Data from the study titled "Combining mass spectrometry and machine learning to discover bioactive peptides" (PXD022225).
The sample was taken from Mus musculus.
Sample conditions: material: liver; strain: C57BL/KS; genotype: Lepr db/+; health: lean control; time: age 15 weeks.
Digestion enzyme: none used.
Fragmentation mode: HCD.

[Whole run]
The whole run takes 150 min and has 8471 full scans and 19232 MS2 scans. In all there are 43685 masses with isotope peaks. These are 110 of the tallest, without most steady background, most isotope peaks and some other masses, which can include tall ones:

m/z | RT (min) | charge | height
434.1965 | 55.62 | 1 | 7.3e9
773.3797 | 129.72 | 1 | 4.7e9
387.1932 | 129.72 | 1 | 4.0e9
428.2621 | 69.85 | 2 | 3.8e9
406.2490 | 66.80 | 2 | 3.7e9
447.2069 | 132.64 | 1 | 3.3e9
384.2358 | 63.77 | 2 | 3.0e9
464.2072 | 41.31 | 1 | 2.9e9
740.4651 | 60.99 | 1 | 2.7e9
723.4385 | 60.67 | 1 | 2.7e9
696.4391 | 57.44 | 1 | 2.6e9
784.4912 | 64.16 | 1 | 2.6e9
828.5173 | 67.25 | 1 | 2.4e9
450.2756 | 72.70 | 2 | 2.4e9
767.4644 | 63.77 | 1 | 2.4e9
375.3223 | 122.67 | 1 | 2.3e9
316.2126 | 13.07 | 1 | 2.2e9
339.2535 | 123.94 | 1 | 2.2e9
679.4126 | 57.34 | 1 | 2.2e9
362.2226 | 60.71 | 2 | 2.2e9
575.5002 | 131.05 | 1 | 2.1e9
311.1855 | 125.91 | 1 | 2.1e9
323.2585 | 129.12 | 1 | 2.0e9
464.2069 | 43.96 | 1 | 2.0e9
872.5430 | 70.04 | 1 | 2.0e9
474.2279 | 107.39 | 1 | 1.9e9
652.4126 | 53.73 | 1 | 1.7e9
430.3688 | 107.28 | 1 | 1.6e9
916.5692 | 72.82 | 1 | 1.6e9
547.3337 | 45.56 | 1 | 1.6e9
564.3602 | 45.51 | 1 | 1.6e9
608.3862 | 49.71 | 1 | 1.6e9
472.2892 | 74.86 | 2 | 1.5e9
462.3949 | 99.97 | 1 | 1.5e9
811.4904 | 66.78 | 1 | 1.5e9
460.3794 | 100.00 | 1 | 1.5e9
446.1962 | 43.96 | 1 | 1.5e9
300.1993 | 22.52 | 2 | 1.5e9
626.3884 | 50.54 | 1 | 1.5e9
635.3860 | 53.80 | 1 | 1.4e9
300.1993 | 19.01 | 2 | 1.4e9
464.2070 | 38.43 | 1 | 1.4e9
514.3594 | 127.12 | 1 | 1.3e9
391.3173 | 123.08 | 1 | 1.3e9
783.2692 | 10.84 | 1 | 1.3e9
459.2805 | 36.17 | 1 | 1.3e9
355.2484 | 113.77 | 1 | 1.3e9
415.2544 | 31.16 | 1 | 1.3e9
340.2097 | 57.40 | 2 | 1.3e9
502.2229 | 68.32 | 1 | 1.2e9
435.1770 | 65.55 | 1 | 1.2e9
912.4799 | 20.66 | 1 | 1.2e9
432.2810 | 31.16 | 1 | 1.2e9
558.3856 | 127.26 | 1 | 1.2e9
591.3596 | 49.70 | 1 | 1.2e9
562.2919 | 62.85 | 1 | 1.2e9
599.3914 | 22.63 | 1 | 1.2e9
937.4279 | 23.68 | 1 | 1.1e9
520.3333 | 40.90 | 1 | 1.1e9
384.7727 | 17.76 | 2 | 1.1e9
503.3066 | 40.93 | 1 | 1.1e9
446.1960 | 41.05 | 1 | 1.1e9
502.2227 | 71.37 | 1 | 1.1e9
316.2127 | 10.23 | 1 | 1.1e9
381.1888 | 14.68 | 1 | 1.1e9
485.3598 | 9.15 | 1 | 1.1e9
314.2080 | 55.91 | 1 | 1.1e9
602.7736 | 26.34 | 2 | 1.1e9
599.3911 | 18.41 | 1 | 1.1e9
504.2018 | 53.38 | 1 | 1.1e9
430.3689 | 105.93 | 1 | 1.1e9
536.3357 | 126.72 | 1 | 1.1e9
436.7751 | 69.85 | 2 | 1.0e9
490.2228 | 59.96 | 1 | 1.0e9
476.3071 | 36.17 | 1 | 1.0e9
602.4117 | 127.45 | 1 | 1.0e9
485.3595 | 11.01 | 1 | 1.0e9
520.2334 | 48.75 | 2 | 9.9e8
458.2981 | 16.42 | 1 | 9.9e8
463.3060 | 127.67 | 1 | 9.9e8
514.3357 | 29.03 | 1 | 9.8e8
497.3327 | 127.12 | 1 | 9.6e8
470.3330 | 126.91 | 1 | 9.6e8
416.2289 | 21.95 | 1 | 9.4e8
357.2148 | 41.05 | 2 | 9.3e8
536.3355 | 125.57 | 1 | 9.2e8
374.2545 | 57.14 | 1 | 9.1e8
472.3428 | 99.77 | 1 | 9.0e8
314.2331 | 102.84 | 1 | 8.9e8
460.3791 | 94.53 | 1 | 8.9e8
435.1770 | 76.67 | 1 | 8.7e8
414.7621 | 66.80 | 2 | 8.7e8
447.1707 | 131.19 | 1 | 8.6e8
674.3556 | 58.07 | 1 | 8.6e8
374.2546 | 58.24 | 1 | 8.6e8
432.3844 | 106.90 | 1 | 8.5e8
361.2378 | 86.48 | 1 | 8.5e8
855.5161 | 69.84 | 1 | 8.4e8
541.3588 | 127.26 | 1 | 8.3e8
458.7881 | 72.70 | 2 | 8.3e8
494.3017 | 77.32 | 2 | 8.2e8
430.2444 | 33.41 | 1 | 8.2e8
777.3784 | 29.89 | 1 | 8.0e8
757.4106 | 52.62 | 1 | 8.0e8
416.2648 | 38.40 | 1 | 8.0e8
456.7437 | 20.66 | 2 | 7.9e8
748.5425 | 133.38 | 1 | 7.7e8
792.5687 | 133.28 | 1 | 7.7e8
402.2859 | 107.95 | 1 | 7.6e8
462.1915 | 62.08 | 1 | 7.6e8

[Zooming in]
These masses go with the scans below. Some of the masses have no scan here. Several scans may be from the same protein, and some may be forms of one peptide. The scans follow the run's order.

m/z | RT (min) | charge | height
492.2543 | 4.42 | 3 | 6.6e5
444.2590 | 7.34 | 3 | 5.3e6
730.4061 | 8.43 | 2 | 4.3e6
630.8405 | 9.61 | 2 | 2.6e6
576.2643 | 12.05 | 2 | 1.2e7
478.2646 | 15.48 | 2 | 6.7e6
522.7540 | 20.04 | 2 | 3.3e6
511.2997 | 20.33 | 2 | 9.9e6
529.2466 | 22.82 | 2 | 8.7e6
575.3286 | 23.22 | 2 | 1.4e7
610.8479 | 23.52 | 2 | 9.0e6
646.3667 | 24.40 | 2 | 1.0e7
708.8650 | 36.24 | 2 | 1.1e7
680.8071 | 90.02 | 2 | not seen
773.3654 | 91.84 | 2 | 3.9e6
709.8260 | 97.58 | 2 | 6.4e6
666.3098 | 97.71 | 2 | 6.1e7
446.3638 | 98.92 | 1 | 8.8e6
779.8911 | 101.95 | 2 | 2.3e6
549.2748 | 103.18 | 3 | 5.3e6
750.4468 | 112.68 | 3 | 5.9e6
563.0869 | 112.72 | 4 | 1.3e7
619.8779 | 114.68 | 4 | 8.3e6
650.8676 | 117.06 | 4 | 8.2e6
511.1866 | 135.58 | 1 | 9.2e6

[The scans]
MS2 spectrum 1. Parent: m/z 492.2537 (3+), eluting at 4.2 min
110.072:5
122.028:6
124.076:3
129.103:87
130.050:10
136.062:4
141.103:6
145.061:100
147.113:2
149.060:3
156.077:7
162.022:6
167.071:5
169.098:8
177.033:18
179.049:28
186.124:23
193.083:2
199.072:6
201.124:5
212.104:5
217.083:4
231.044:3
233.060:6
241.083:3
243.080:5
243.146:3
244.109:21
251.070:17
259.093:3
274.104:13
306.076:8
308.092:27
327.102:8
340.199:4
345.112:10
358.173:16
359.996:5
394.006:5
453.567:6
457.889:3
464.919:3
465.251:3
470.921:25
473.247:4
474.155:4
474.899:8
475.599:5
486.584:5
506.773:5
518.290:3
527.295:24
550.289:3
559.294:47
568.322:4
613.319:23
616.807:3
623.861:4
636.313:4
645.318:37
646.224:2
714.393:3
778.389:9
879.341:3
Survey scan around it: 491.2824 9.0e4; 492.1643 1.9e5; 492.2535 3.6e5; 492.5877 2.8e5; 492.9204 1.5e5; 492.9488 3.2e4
Peak annotations: b2-NH3 = 169.098, b2 = 186.124, y2 = 193.083, b3 = 243.146, internal-PNK = 340.199, b4 = 358.173, precursor-CH4SO+++ = 470.921, y13+++ = 473.247, y10-CH4SO++ = 527.295, y10-H2O++ = 550.289, y10++ = 559.294, b11++ = 568.322, y12-CH4SO++ = 613.319, y11++ = 616.807, y12-H2O++ = 636.313, y12++ = 645.318, y7-CH4SO = 714.393, y7 = 778.389
Shortlist:
- GKGDPNKPRGKM[Oxidation]SS 90%

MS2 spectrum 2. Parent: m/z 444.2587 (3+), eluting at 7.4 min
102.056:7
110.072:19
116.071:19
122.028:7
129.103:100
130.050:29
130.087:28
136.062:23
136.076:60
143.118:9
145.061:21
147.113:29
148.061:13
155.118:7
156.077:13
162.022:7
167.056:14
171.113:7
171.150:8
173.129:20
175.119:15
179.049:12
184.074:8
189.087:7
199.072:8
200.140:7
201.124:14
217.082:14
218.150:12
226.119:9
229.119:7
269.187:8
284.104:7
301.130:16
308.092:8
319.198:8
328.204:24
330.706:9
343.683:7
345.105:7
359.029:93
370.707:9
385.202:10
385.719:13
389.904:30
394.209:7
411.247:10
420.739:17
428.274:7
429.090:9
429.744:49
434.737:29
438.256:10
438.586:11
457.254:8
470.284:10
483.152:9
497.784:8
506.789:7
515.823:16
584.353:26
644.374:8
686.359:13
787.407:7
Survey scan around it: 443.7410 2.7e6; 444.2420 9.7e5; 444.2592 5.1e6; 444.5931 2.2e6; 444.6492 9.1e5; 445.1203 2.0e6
Peak annotations: imm H = 110.072, y1-H2O = 129.103, y1-NH3 = 130.087, imm Y = 136.076, y1 = 147.113, y2-H2O = 200.140, y2-NH3 = 201.124, y2 = 218.150, b3++ = 229.119, b2 = 301.130, y3 = 319.198, y10+++ = 389.904, precursor-H2O+++ = 438.256, precursor-NH3+++ = 438.586, b7++ = 457.254, b8-H2O++ = 497.784, b8++ = 506.789, y9++ = 515.823, y10++ = 584.353
Shortlist:
- YHRLQSKVTAK 99%

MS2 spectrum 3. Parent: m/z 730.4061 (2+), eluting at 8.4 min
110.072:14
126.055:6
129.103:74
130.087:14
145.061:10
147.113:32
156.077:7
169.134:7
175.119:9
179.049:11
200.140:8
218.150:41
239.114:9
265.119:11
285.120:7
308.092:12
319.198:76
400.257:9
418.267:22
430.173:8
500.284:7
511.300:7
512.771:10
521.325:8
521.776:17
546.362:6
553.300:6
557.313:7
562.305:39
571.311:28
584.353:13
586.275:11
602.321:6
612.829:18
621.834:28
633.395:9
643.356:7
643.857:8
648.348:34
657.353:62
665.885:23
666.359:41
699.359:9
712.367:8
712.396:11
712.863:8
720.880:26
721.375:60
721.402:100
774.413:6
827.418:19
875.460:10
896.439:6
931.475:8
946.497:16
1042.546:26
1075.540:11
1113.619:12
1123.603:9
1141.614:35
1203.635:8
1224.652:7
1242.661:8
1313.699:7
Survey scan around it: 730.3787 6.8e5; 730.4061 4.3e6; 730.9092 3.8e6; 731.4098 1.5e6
Compared with scan 2, this peptide measures about 129.04 Da heavier. Shared peaks include that scan's y1, y2, y3 and y10++. Shifted by that mass, divided by the ion's charge: that scan's b2 to 430.173 (b3 here), b7++ to 521.776 (b8++ here), b8++ to 571.311 (b9++ here).
Peak annotations: imm H = 110.072, y1-H2O = 129.103, y1-NH3 = 130.087, y1 = 147.113, y2-H2O = 200.140, y2 = 218.150, a2 = 265.119, y3 = 319.198, y4-H2O = 400.257, y4 = 418.267, b3 = 430.173, b8-H2O++ = 512.771, b8++ = 521.776, y5 = 546.362, b9-H2O++ = 562.305, b9++ = 571.311, y10++ = 584.353, b4 = 586.275, b10-H2O++ = 612.829, b10++ = 621.834, y6 = 633.395, b11-H2O++ = 648.348, b11++ = 657.353, y11++ = 665.885, b5 = 699.359, precursor-H2O++ = 721.402, b6 = 827.418, b7-H2O = 896.439, b8 = 1042.546, a9 = 1113.619, b9-H2O = 1123.603, b9 = 1141.614, b10-H2O = 1224.652, b10 = 1242.661, b11 = 1313.699
Shortlist:
- EYHRLQSKVTAK 99%

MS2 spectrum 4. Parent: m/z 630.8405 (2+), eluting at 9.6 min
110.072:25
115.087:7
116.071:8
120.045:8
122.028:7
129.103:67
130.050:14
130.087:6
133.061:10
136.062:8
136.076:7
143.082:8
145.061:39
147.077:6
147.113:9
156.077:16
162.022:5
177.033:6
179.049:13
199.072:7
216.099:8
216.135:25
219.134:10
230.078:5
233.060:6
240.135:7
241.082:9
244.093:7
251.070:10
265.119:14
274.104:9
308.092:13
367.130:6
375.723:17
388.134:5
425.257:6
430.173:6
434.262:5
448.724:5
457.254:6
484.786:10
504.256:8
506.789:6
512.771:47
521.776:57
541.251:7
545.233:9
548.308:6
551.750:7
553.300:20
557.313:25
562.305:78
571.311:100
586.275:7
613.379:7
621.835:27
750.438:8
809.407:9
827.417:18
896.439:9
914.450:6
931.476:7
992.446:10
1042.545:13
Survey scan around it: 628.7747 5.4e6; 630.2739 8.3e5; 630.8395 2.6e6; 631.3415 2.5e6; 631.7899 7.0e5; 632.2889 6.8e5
Against scan 3, the neutral mass is about 199.13 Da lighter. Shared peaks include that scan's b3, b4, b6, b8, b8++ and b9++. Shifted by that mass, divided by the ion's charge: that scan's y4 to 219.134 (y2 here), y6 to 434.262 (y4 here), y10++ to 484.786 (y8++ here).
Peak annotations: imm H = 110.072, imm Y = 136.076, internal-QS = 216.099, internal-SK = 216.135, y2 = 219.134, a2 = 265.119, b3 = 430.173, y4 = 434.262, b7-H2O++ = 448.724, y8++ = 484.786, b8-H2O++ = 512.771, b8++ = 521.776, y9-H2O++ = 557.313, b9-H2O++ = 562.305, b9++ = 571.311, b4 = 586.275, precursor-H2O++ = 621.835, b6-H2O = 809.407, b6 = 827.417, b7-H2O = 896.439, b7 = 914.450, b8 = 1042.545
Shortlist:
- EYHRLQSKVT 99%

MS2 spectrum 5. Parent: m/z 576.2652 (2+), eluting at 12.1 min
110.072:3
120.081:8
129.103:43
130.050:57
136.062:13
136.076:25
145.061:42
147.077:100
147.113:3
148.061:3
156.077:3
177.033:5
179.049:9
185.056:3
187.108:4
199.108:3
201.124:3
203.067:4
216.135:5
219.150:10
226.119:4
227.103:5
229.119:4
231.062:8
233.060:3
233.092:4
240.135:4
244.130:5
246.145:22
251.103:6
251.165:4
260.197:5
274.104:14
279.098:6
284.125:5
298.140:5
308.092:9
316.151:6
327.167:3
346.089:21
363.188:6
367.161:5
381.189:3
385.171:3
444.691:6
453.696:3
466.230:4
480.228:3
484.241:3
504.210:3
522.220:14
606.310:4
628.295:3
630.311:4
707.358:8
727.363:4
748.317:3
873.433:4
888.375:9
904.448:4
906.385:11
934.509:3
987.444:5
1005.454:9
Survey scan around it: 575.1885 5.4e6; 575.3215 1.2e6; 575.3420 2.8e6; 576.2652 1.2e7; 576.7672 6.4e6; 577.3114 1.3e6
Peak annotations: y1-NH3 = 130.050, imm Y = 136.076, y1 = 147.077, internal-PE-CO = 199.108, internal-TV = 201.124, internal-DK-CO = 216.135, internal-PE = 227.103, y2-NH3 = 229.119, internal-DK = 244.130, y2 = 246.145, a2 = 251.103, b2 = 279.098, internal-PEG = 284.125, internal-PEGT = 385.171, b8-H2O++ = 444.691, b8++ = 453.696, internal-PEGTV = 484.241, b4-H2O = 504.210, b4 = 522.220, y6 = 630.311, b6 = 748.317, y8 = 873.433, b8-H2O = 888.375, b8 = 906.385, b9-H2O = 987.444, b9 = 1005.454
Shortlist:
- YDKDPEGTVQ 99%

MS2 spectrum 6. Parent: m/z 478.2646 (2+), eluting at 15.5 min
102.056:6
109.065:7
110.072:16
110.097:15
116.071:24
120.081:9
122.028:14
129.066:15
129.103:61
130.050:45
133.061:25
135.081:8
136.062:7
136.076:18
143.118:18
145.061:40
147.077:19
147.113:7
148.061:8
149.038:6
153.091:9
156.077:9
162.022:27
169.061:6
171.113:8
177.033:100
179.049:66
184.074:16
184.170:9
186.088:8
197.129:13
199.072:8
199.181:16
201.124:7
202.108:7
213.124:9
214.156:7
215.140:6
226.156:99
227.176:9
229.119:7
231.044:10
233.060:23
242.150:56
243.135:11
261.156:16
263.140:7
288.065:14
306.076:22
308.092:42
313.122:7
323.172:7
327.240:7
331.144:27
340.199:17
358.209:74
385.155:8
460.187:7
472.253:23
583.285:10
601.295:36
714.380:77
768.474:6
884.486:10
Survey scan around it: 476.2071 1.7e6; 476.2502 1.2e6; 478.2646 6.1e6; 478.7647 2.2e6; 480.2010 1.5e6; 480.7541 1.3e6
Peak annotations: imm E = 102.056, b2 = 129.066, y1 = 133.061, a3 = 214.156, b3 = 242.150, y2 = 261.156, y3-H2O = 340.199, y3 = 358.209, y4 = 472.253, y5-H2O = 583.285, y5 = 601.295, y6 = 714.380, y8 = 884.486
Shortlist:
- AGILENPKN 99%

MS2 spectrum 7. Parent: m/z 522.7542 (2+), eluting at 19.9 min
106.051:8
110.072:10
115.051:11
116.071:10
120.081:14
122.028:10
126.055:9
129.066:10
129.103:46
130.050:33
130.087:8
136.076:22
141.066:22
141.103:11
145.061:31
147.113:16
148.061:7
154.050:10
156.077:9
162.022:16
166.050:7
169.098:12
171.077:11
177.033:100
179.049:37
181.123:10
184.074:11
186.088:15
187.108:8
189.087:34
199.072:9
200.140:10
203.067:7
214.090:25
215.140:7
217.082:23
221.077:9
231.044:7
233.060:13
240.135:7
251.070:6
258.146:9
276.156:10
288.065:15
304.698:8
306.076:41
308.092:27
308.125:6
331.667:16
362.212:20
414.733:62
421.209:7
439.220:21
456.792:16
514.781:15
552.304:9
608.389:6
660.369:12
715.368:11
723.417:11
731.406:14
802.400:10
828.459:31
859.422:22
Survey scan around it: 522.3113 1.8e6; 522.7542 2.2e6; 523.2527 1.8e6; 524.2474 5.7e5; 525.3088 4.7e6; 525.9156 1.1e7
Peak annotations: b2 = 115.051, y1-H2O = 129.103, y1-NH3 = 130.087, imm Y = 136.076, y1 = 147.113, b3 = 186.088, y2-H2O = 258.146, y2 = 276.156, y3-H2O = 421.209, y3 = 439.220, y4 = 552.304, y5 = 715.368, y6 = 802.400, y7 = 859.422
Shortlist:
- GGAGSYIYEK 99%

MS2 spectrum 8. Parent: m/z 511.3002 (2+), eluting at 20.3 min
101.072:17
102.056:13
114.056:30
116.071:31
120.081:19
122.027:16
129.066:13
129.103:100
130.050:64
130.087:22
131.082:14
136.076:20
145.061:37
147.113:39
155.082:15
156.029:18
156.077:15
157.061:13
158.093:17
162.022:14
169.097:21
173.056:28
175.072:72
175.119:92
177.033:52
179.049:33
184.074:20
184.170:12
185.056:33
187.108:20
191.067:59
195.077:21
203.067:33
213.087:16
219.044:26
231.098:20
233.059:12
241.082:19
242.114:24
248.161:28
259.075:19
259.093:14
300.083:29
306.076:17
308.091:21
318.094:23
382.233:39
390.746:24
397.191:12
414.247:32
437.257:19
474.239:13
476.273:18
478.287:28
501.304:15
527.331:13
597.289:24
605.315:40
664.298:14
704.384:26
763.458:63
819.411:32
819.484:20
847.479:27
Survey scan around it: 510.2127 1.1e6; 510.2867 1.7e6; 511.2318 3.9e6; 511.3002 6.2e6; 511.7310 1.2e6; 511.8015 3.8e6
Peak annotations: imm Q = 101.072, b1 = 114.056, y1-NH3 = 158.093, y1 = 175.119, b2 = 242.114, y7-NH3++ = 382.233, y7++ = 390.746, y4 = 414.247, y5 = 527.331, y7-NH3 = 763.458, a8 = 819.484, b8 = 847.479
Shortlist:
- [Acetyl]-AQPRIPAAR 80%

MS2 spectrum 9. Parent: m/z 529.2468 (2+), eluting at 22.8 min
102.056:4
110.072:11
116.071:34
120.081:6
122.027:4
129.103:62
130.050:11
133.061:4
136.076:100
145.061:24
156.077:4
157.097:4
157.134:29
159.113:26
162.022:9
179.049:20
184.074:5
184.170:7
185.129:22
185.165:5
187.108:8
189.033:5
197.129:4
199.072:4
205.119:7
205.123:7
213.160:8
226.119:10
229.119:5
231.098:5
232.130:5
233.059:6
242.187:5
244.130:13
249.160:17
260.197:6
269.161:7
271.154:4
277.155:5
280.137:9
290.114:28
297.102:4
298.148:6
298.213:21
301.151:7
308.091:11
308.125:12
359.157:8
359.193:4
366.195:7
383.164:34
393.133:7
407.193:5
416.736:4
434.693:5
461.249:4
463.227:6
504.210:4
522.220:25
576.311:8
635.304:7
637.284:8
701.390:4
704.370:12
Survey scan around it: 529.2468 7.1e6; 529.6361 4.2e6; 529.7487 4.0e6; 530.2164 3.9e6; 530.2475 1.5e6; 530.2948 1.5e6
Peak annotations: y1 = 116.071, imm Y = 136.076, b2 = 145.061, y2 = 231.098, b3-H2O = 290.114, b3 = 308.125, internal-DKD = 359.157, y3 = 359.193, internal-YDK = 407.193, internal-YDKD = 522.220, y5 = 637.284
Shortlist:
- GSYIYDKDP 95%

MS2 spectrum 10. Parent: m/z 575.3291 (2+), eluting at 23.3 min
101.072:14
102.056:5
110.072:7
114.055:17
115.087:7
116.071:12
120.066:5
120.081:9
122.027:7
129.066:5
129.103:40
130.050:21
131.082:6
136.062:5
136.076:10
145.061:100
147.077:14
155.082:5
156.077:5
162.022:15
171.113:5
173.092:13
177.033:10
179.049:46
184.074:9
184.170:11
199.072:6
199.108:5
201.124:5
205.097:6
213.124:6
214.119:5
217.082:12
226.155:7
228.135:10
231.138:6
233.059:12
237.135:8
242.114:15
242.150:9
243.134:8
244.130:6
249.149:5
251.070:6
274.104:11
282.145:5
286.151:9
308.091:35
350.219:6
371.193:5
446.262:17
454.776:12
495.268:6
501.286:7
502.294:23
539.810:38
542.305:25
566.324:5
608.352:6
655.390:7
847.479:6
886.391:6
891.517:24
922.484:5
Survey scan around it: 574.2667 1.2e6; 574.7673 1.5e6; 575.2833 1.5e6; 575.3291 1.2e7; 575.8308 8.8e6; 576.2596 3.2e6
Peak annotations: imm Q = 101.072, b1 = 114.055, y2-H2O = 129.066, y2 = 147.077, a2 = 214.119, b2 = 242.114, y3-NH3 = 286.151, y9-NH3++ = 446.262, y9++ = 454.776, b4 = 495.268, b9++ = 502.294, y6 = 542.305, precursor-H2O++ = 566.324, b5 = 608.352, y7 = 655.390, b8 = 847.479, y9-NH3 = 891.517
Shortlist:
- [Acetyl]-AQPRIPAARGA 99%

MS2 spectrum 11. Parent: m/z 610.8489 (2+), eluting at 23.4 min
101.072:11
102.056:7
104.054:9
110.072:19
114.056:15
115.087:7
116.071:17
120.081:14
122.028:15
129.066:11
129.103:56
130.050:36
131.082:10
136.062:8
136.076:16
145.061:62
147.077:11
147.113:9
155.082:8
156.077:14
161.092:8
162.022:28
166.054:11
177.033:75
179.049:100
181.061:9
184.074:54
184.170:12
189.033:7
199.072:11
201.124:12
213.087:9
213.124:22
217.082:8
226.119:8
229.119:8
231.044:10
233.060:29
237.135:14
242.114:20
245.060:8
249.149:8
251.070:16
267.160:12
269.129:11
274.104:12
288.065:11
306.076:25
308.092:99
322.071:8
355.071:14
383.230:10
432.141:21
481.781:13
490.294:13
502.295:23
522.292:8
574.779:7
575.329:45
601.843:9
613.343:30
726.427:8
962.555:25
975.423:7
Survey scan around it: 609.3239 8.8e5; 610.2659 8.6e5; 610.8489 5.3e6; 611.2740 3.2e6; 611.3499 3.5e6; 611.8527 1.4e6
Compared with scan 10, the neutral mass is about 71.04 Da heavier. Recurring here: scan 10's b1, b2 and b9++. Moved by the same mass, divided by the ion's charge: scan 10's y6 to 613.343 (y7 here), y7 to 726.427 (y8 here), y9++ to 490.294 (y10++ here).
Peak annotations: imm Q = 101.072, b1 = 114.056, y2 = 161.092, b2 = 242.114, y10-NH3++ = 481.781, y10++ = 490.294, b9++ = 502.295, b10-NH3++ = 522.292, precursor-H2O++ = 601.843, y7 = 613.343, y8 = 726.427, y10-NH3 = 962.555
Shortlist:
- [Acetyl]-AQPRIPAARGAA 90%

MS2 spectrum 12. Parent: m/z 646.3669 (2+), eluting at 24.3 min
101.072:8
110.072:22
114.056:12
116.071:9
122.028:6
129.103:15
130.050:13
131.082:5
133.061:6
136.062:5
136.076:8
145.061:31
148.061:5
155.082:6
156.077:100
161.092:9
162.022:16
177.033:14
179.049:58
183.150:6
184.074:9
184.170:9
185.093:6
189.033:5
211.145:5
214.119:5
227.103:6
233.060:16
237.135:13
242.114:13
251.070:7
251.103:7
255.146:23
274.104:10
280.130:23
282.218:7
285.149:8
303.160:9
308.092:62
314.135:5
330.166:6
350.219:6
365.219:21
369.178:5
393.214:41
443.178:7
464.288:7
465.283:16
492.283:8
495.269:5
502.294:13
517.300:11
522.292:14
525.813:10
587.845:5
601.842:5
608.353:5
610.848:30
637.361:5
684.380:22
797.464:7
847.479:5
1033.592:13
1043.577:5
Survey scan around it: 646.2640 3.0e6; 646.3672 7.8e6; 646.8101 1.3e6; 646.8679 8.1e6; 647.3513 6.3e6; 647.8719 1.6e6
Compared with scan 11, the neutral mass is about 71.04 Da heavier. Shared peaks include that scan's b1, b2, b9++ and y2. Shifted by that mass, divided by the ion's charge: scan 11's y7 to 684.380 (y8 here), y8 to 797.464 (y9 here), y10++ to 525.813 (y11++ here).
Peak annotations: imm Q = 101.072, b1 = 114.056, y2 = 161.092, a2 = 214.119, b2 = 242.114, b4 = 495.269, b9++ = 502.294, y11-NH3++ = 517.300, b10-NH3++ = 522.292, y11++ = 525.813, b12++ = 601.842, b5 = 608.353, precursor-H2O++ = 637.361, y8 = 684.380, y9 = 797.464, b8 = 847.479, y11-NH3 = 1033.592, b10-NH3 = 1043.577
Shortlist:
- [Acetyl]-AQPRIPAARGAAA 99%

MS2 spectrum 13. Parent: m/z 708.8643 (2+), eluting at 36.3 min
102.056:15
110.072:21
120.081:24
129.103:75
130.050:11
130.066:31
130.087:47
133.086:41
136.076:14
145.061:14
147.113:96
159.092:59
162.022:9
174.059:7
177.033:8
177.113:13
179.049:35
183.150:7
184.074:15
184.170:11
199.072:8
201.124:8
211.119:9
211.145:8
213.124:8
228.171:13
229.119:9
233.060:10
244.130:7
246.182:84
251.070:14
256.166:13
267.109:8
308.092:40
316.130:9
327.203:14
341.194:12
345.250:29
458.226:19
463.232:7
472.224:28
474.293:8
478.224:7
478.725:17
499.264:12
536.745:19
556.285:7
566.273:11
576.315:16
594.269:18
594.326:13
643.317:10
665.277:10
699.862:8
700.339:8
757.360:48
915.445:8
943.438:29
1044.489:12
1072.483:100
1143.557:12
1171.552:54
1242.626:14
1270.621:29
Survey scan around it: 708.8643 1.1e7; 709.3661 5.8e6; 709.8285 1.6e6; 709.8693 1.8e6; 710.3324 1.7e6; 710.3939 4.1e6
Peak annotations: imm E = 102.056, y1-H2O = 129.103, y1-NH3 = 130.087, internal-GS = 145.061, y1 = 147.113, imm W = 159.092, internal-EV-CO = 201.124, y2-H2O = 228.171, internal-EV = 229.119, y2 = 246.182, internal-WE = 316.130, b3 = 341.194, y3 = 345.250, b10++ = 472.224, y4 = 474.293, b5 = 499.264, b11++ = 536.745, b6 = 556.285, b7 = 643.317, precursor-H2O++ = 699.862, b8 = 700.339, b9 = 757.360, a10 = 915.445, b10 = 943.438, a11 = 1044.489, b11 = 1072.483, a12 = 1143.557, b12 = 1171.552, a13 = 1242.626, b13 = 1270.621
Shortlist:
- [Acetyl]-AARSAGSGGWEVVK 99%

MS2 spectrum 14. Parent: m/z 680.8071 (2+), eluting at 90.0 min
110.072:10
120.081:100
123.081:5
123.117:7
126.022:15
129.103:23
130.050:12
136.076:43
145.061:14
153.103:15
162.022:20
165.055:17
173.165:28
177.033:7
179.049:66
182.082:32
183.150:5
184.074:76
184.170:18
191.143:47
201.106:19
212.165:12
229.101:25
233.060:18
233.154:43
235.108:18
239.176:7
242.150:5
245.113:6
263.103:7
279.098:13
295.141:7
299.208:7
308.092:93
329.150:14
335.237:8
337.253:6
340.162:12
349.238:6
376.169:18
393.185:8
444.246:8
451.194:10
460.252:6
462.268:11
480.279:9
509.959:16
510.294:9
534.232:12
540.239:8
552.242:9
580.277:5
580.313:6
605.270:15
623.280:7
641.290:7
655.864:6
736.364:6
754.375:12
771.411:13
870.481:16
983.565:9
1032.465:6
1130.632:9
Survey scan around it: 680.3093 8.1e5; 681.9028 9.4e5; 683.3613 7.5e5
Peak annotations: imm F = 120.081, imm Y = 136.076, y1 = 182.082, y2 = 329.150, internal-PGGQ = 340.162, b5-H2O = 451.194, b6-H2O = 552.242, b7-H2O = 623.280, b7 = 641.290, b8-H2O = 736.364, b8 = 754.375, b10 = 1032.465
Shortlist:
- EPGGQTALYDFY 90%

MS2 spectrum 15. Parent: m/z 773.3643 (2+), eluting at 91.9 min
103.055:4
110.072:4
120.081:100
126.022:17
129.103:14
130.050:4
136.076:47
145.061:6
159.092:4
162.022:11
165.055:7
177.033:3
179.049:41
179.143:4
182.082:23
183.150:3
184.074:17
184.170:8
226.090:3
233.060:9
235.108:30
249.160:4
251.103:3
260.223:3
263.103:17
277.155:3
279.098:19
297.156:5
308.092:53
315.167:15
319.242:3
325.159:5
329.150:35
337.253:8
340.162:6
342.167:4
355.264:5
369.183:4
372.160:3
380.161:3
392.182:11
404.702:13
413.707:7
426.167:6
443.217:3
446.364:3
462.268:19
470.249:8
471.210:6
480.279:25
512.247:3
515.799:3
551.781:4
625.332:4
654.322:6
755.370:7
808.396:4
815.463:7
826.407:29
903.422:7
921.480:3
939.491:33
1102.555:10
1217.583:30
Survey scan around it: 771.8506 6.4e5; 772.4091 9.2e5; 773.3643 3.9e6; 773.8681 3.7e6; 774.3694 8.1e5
Against scan 14, this peptide measures about 185.11 Da heavier. Recurring here: scan 14's y1 and y2. Moved by the same mass: scan 14's b7 to 826.407 (b9 here), b8 to 939.491 (b10 here), b10 to 1217.583 (b12 here).
Peak annotations: imm F = 120.081, imm Y = 136.076, y1 = 182.082, internal-DF-CO = 235.108, internal-LY-CO = 249.160, internal-YD-CO = 251.103, internal-DF = 263.103, internal-LY = 277.155, internal-YD = 279.098, b3-H2O = 297.156, b3 = 315.167, y2 = 329.150, internal-PGGQ = 340.162, b8-H2O++ = 369.183, internal-LYD = 392.182, b9-H2O++ = 404.702, b9++ = 413.707, y3-H2O = 426.167, b10++ = 470.249, internal-PGGQTA = 512.247, b11++ = 551.781, b7 = 654.322, b8 = 755.370, b9-H2O = 808.396, b9 = 826.407, b10-H2O = 921.480, b10 = 939.491, b11 = 1102.555, b12 = 1217.583
Shortlist:
- KGEPGGQTALYDFY 99%

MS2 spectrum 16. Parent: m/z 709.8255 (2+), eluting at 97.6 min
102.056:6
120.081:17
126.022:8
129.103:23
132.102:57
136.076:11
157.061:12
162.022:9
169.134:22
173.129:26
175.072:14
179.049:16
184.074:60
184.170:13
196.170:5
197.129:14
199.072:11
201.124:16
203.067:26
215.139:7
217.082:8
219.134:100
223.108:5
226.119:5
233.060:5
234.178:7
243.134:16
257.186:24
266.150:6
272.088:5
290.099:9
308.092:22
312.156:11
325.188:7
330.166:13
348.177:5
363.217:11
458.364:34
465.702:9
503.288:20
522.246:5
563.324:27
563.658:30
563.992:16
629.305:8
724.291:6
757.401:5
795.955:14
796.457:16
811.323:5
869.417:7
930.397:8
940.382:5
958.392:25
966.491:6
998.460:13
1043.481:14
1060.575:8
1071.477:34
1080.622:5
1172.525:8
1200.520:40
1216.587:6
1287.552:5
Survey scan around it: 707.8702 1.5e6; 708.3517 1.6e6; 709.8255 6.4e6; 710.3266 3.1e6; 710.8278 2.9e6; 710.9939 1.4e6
Peak annotations: imm E = 102.056, imm F = 120.081, y1 = 132.102, imm Y = 136.076, a2 = 175.072, internal-ES-H2O = 199.072, y2-H2O = 201.124, b2 = 203.067, internal-LE-CO = 215.139, internal-ES = 217.082, y2 = 219.134, internal-LE = 243.134, b3-H2O = 272.088, b3 = 290.099, y3-H2O = 330.166, y3 = 348.177, b6 = 724.291, b7 = 811.323, a8 = 930.397, b8-H2O = 940.382, b8 = 958.392, y8 = 966.491, a9 = 1043.481, b9 = 1071.477, a10 = 1172.525, b10 = 1200.520, y10 = 1216.587, b11 = 1287.552
Shortlist:
- SDSYDRSFLESL 99%

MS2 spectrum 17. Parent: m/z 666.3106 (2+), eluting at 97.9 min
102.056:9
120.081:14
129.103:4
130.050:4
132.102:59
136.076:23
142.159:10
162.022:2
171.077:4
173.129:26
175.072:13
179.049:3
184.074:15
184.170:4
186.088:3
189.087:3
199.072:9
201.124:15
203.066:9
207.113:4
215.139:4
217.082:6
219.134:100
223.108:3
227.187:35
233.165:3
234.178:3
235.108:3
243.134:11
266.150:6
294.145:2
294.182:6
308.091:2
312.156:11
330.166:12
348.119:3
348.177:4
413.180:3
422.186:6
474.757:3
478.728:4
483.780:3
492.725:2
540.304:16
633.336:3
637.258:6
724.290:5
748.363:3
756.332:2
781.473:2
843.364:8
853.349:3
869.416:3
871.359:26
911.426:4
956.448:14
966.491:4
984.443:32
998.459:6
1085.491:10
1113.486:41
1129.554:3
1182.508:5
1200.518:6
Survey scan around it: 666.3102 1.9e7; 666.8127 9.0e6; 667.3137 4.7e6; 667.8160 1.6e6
Against scan 16, the neutral mass is about 87.03 Da lighter. The peaks in common include that scan's y1, y2, y3 and y8. Shifted by that mass: that scan's b3 to 203.066 (b2 here), b6 to 637.258 (b5 here), b7 to 724.290 (b6 here), b8 to 871.359 (b7 here), b9 to 984.443 (b8 here).
Peak annotations: imm E = 102.056, imm F = 120.081, y1 = 132.102, imm Y = 136.076, a2 = 175.072, internal-ES-CO = 189.087, internal-ES-H2O = 199.072, y2-H2O = 201.124, b2 = 203.066, internal-SF-CO = 207.113, internal-LE-CO = 215.139, internal-ES = 217.082, y2 = 219.134, internal-SF = 235.108, internal-LE = 243.134, y3-H2O = 330.166, b3-H2O = 348.119, y3 = 348.177, b8++ = 492.725, b5 = 637.258, b6 = 724.290, a7 = 843.364, b7-H2O = 853.349, b7 = 871.359, a8 = 956.448, y8 = 966.491, b8 = 984.443, a9 = 1085.491, b9 = 1113.486, y9 = 1129.554, b10-H2O = 1182.508, b10 = 1200.518
Shortlist:
- DSYDRSFLESL 99%

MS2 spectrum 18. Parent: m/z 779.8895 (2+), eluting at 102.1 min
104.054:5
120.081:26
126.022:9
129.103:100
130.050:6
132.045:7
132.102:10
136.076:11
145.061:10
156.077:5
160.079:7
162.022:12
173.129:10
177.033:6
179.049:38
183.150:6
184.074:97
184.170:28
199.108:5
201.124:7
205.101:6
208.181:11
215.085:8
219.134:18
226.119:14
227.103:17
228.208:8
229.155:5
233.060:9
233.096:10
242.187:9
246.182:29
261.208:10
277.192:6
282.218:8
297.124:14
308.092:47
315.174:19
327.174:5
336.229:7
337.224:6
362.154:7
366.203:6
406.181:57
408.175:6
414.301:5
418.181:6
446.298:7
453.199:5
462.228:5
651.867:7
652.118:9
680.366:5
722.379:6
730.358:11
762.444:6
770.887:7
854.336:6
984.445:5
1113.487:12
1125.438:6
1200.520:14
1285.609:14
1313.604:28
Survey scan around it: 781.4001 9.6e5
Relative to scan 17, the neutral mass is about 227.16 Da heavier. Shared peaks include scan 17's b8, b9 and b10. Moved by the same mass: that scan's y2 to 446.298 (y4 here).
Peak annotations: imm F = 120.081, imm Y = 136.076, y2-NH3 = 229.155, y2 = 246.182, y4 = 446.298, y12++ = 722.379, precursor-H2O++ = 770.887, b7-NH3 = 854.336, b8 = 984.445, b9 = 1113.487, b10 = 1200.520, a11 = 1285.609, b11 = 1313.604
Shortlist:
- DSYDRSFLESLKV 90%

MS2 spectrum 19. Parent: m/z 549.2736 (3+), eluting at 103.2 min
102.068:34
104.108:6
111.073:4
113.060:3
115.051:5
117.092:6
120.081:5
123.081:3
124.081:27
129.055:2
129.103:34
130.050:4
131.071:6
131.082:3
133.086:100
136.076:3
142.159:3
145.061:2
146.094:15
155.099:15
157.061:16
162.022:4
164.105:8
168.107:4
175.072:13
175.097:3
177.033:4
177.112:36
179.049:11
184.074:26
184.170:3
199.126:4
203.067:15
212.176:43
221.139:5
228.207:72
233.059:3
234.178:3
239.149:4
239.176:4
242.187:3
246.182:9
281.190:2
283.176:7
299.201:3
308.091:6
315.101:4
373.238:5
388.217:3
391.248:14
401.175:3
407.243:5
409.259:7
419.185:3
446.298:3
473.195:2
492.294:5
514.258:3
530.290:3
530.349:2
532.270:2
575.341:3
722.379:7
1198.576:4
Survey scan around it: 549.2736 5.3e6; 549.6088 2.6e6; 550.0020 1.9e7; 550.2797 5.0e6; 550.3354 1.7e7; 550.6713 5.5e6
Relative to scan 18, this peptide measures about 87.03 Da heavier. Shared peaks include scan 18's y2, y4 and y12++.
Peak annotations: imm F = 120.081, imm Y = 136.076, a2 = 175.072, b2 = 203.067, y2 = 246.182, y4 = 446.298, y5 = 575.341, y12++ = 722.379
Shortlist:
- SDSYDRSFLESLKV 90%

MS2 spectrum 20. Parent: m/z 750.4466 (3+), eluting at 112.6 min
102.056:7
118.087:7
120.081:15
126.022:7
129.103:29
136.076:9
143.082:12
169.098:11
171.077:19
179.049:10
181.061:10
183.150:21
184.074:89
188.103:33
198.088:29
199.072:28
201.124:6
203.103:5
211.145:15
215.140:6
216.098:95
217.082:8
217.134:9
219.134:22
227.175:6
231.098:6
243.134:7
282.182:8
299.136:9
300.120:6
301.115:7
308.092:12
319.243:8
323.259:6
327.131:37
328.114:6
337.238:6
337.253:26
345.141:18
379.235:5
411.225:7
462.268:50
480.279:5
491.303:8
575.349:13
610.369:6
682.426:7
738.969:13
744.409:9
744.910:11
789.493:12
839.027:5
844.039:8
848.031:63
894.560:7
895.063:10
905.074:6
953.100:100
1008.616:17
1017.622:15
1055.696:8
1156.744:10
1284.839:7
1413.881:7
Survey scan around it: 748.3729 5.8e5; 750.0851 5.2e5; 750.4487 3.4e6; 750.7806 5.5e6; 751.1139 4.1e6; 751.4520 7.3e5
Peak annotations: imm E = 102.056, y1 = 118.087, internal-PA = 169.098, internal-PL-CO = 183.150, a2 = 188.103, b2-H2O = 198.088, b2-NH3 = 199.072, y2-H2O = 201.124, internal-TE-CO = 203.103, internal-PL = 211.145, internal-LT = 215.140, b2 = 216.098, y2 = 219.134, internal-LI = 227.175, internal-TE = 231.098, internal-IE = 243.134, internal-LPA = 282.182, b3-H2O = 327.131, b3-NH3 = 328.114, b3 = 345.141, internal-PLPA = 379.235, internal-PAIE = 411.225, y16-H2O++ = 839.027, y16++ = 848.031, y18++ = 953.100, y19-H2O++ = 1008.616, y19++ = 1017.622, y10 = 1055.696, y11 = 1156.744, y12 = 1284.839, y13 = 1413.881
Shortlist:
- NTEPLPAIEKTGKVRGLILTV 90%

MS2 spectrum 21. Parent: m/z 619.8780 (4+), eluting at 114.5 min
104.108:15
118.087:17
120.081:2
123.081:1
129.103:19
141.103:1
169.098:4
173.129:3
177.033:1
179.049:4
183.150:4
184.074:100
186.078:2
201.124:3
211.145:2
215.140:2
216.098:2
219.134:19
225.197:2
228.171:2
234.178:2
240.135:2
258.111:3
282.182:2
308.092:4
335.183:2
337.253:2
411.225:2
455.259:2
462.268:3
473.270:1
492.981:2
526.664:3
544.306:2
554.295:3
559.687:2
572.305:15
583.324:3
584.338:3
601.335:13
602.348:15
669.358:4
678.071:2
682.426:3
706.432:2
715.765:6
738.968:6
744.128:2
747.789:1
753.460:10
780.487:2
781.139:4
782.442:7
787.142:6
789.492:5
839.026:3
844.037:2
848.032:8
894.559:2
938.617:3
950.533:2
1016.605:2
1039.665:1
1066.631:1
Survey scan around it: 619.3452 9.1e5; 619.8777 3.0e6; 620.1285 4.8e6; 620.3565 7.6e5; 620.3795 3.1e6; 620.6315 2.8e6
Against scan 20, this peptide measures about 227.16 Da heavier. The peaks in common include that scan's y1, y2 and y16++. Shifted by that mass: that scan's b3 to 572.305 (b5 here).
Peak annotations: y1 = 118.087, y2-H2O = 201.124, b2-NH3 = 211.145, y2 = 219.134, b2 = 228.171, internal-LPA = 282.182, b6++ = 335.183, internal-PAIE = 411.225, a5 = 544.306, b5-H2O = 554.295, b5 = 572.305, b6 = 669.358, b19+++ = 678.071, b20+++ = 715.765, b21+++ = 753.460, b7 = 782.442, b22+++ = 787.142, y16-H2O++ = 839.026, y16++ = 848.032, b9 = 950.533, b19++ = 1016.605
Shortlist:
- KVNTEPLPAIEKTGKVRGLILTV 90%

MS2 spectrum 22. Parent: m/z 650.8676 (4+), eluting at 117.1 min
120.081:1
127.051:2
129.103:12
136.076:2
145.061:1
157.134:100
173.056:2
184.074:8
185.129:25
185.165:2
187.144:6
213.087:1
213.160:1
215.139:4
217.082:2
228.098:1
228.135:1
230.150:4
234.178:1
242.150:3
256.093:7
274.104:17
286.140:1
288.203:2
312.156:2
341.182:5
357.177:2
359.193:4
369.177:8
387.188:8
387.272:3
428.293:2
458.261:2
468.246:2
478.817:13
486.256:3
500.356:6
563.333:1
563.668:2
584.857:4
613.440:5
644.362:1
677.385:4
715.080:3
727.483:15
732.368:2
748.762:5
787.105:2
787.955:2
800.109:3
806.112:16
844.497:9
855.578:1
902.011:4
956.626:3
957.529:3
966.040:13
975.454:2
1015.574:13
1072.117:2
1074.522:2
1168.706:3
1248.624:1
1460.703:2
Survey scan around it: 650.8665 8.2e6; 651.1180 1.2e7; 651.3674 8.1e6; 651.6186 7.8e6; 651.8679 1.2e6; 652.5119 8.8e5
Peak annotations: imm Y = 136.076, internal-GD-CO = 145.061, a2 = 157.134, internal-GD = 173.056, b2 = 185.129, internal-LV-CO = 185.165, internal-TL-CO = 187.144, internal-PD = 213.087, internal-LV = 213.160, internal-TL = 215.139, internal-DT = 217.082, internal-VQ = 228.135, internal-TK = 230.150, b3 = 242.150, internal-GDT-H2O = 256.093, internal-GDT = 274.104, internal-IGD = 286.140, y2 = 288.203, b4 = 357.177, internal-IGDT = 387.188, y3 = 387.272, y7++ = 428.293, y8++ = 478.817, y4 = 500.356, y14+++ = 563.333, y14+++ iso1 = 563.668, y10++ = 584.857, y5 = 613.440, y16+++ = 644.362, y17+++ = 677.385, y18+++ = 715.080, y6 = 727.483, y19+++ = 748.762, y20+++ = 787.105, y13++ = 787.955, y21+++ = 806.112, y14++ = 844.497, y7 = 855.578, y15++ = 902.011, y8 = 956.626, y16-NH3++ = 957.529, y16++ = 966.040, y17++ = 1015.574, y18++ = 1072.117, y10 = 1168.706
Shortlist:
- AIGDTLVQDIRYSPDTKNLLVRL 99%

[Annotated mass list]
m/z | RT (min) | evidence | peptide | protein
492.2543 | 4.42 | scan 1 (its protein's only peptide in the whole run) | GKGDPNKPRGKM[Oxidation]SS | Hmgb2 (rests on one peptide)
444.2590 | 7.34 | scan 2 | YHRLQSKVTAK | Ass1
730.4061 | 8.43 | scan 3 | EYHRLQSKVTAK | Ass1
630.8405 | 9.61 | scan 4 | EYHRLQSKVT | Ass1
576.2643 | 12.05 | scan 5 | YDKDPEGTVQ | Crip2
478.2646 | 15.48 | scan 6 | AGILENPKN | Ass1
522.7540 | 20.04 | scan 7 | GGAGSYIYEK | Crip2
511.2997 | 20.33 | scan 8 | [Acetyl]-AQPRIPAAR (uncertain) | Sec24a, if the peptide is right
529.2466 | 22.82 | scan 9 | GSYIYDKDP | Crip2
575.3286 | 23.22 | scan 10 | [Acetyl]-AQPRIPAARGA | Sec24a
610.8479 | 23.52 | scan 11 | [Acetyl]-AQPRIPAARGAA | Sec24a
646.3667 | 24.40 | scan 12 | [Acetyl]-AQPRIPAARGAAA | Sec24a
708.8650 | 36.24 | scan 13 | [Acetyl]-AARSAGSGGWEVVK | Tmem214
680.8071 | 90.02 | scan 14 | EPGGQTALYDFY | Pbld2
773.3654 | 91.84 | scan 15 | KGEPGGQTALYDFY | Pbld2
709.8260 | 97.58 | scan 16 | SDSYDRSFLESL | Pbld2 (or a close relative)
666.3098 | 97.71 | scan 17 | DSYDRSFLESL | Pbld2 (or a close relative)
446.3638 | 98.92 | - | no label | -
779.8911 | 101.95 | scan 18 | DSYDRSFLESLKV | Pbld2 (or a close relative)
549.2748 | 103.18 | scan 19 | SDSYDRSFLESLKV | Pbld2 (or a close relative)
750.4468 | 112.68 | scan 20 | NTEPLPAIEKTGKVRGLILTV | Pbld2 (or a close relative)
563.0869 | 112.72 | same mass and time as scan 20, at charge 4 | NTEPLPAIEKTGKVRGLILTV | Pbld2 (or a close relative)
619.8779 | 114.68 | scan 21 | KVNTEPLPAIEKTGKVRGLILTV | Pbld2 (or a close relative)
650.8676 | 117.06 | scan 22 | AIGDTLVQDIRYSPDTKNLLVRL | Pbld2
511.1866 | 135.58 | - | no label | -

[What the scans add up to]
- Scans 2, 3, 4 and 6: 4 peptides of Argininosuccinate synthase (Ass1, P16460). These scans cover residues 192-200 and 401-412 of its 412 residues.
- Scans 5, 7 and 9: 3 peptides of Cysteine-rich protein 2 (Crip2, Q9DCT8). These scans cover residues 70-79 and 194-207 of its 208 residues.
- Scans 10, 11 and 12: 3 peptides of Protein transport protein Sec24A (Sec24a, Q3U2P1). These scans cover residues 2-14 of its 1090 residues. Scan 8 may belong here too.
- Scans 14, 15, 16, 17, 18, 19, 20, 21 and 22: 9 peptides of Phenazine biosynthesis-like domain-containing protein 2 (Pbld2, Q9CXN7). These scans cover residues 143-214 of its 288 residues. 6 of the peptides could also come from a close relative.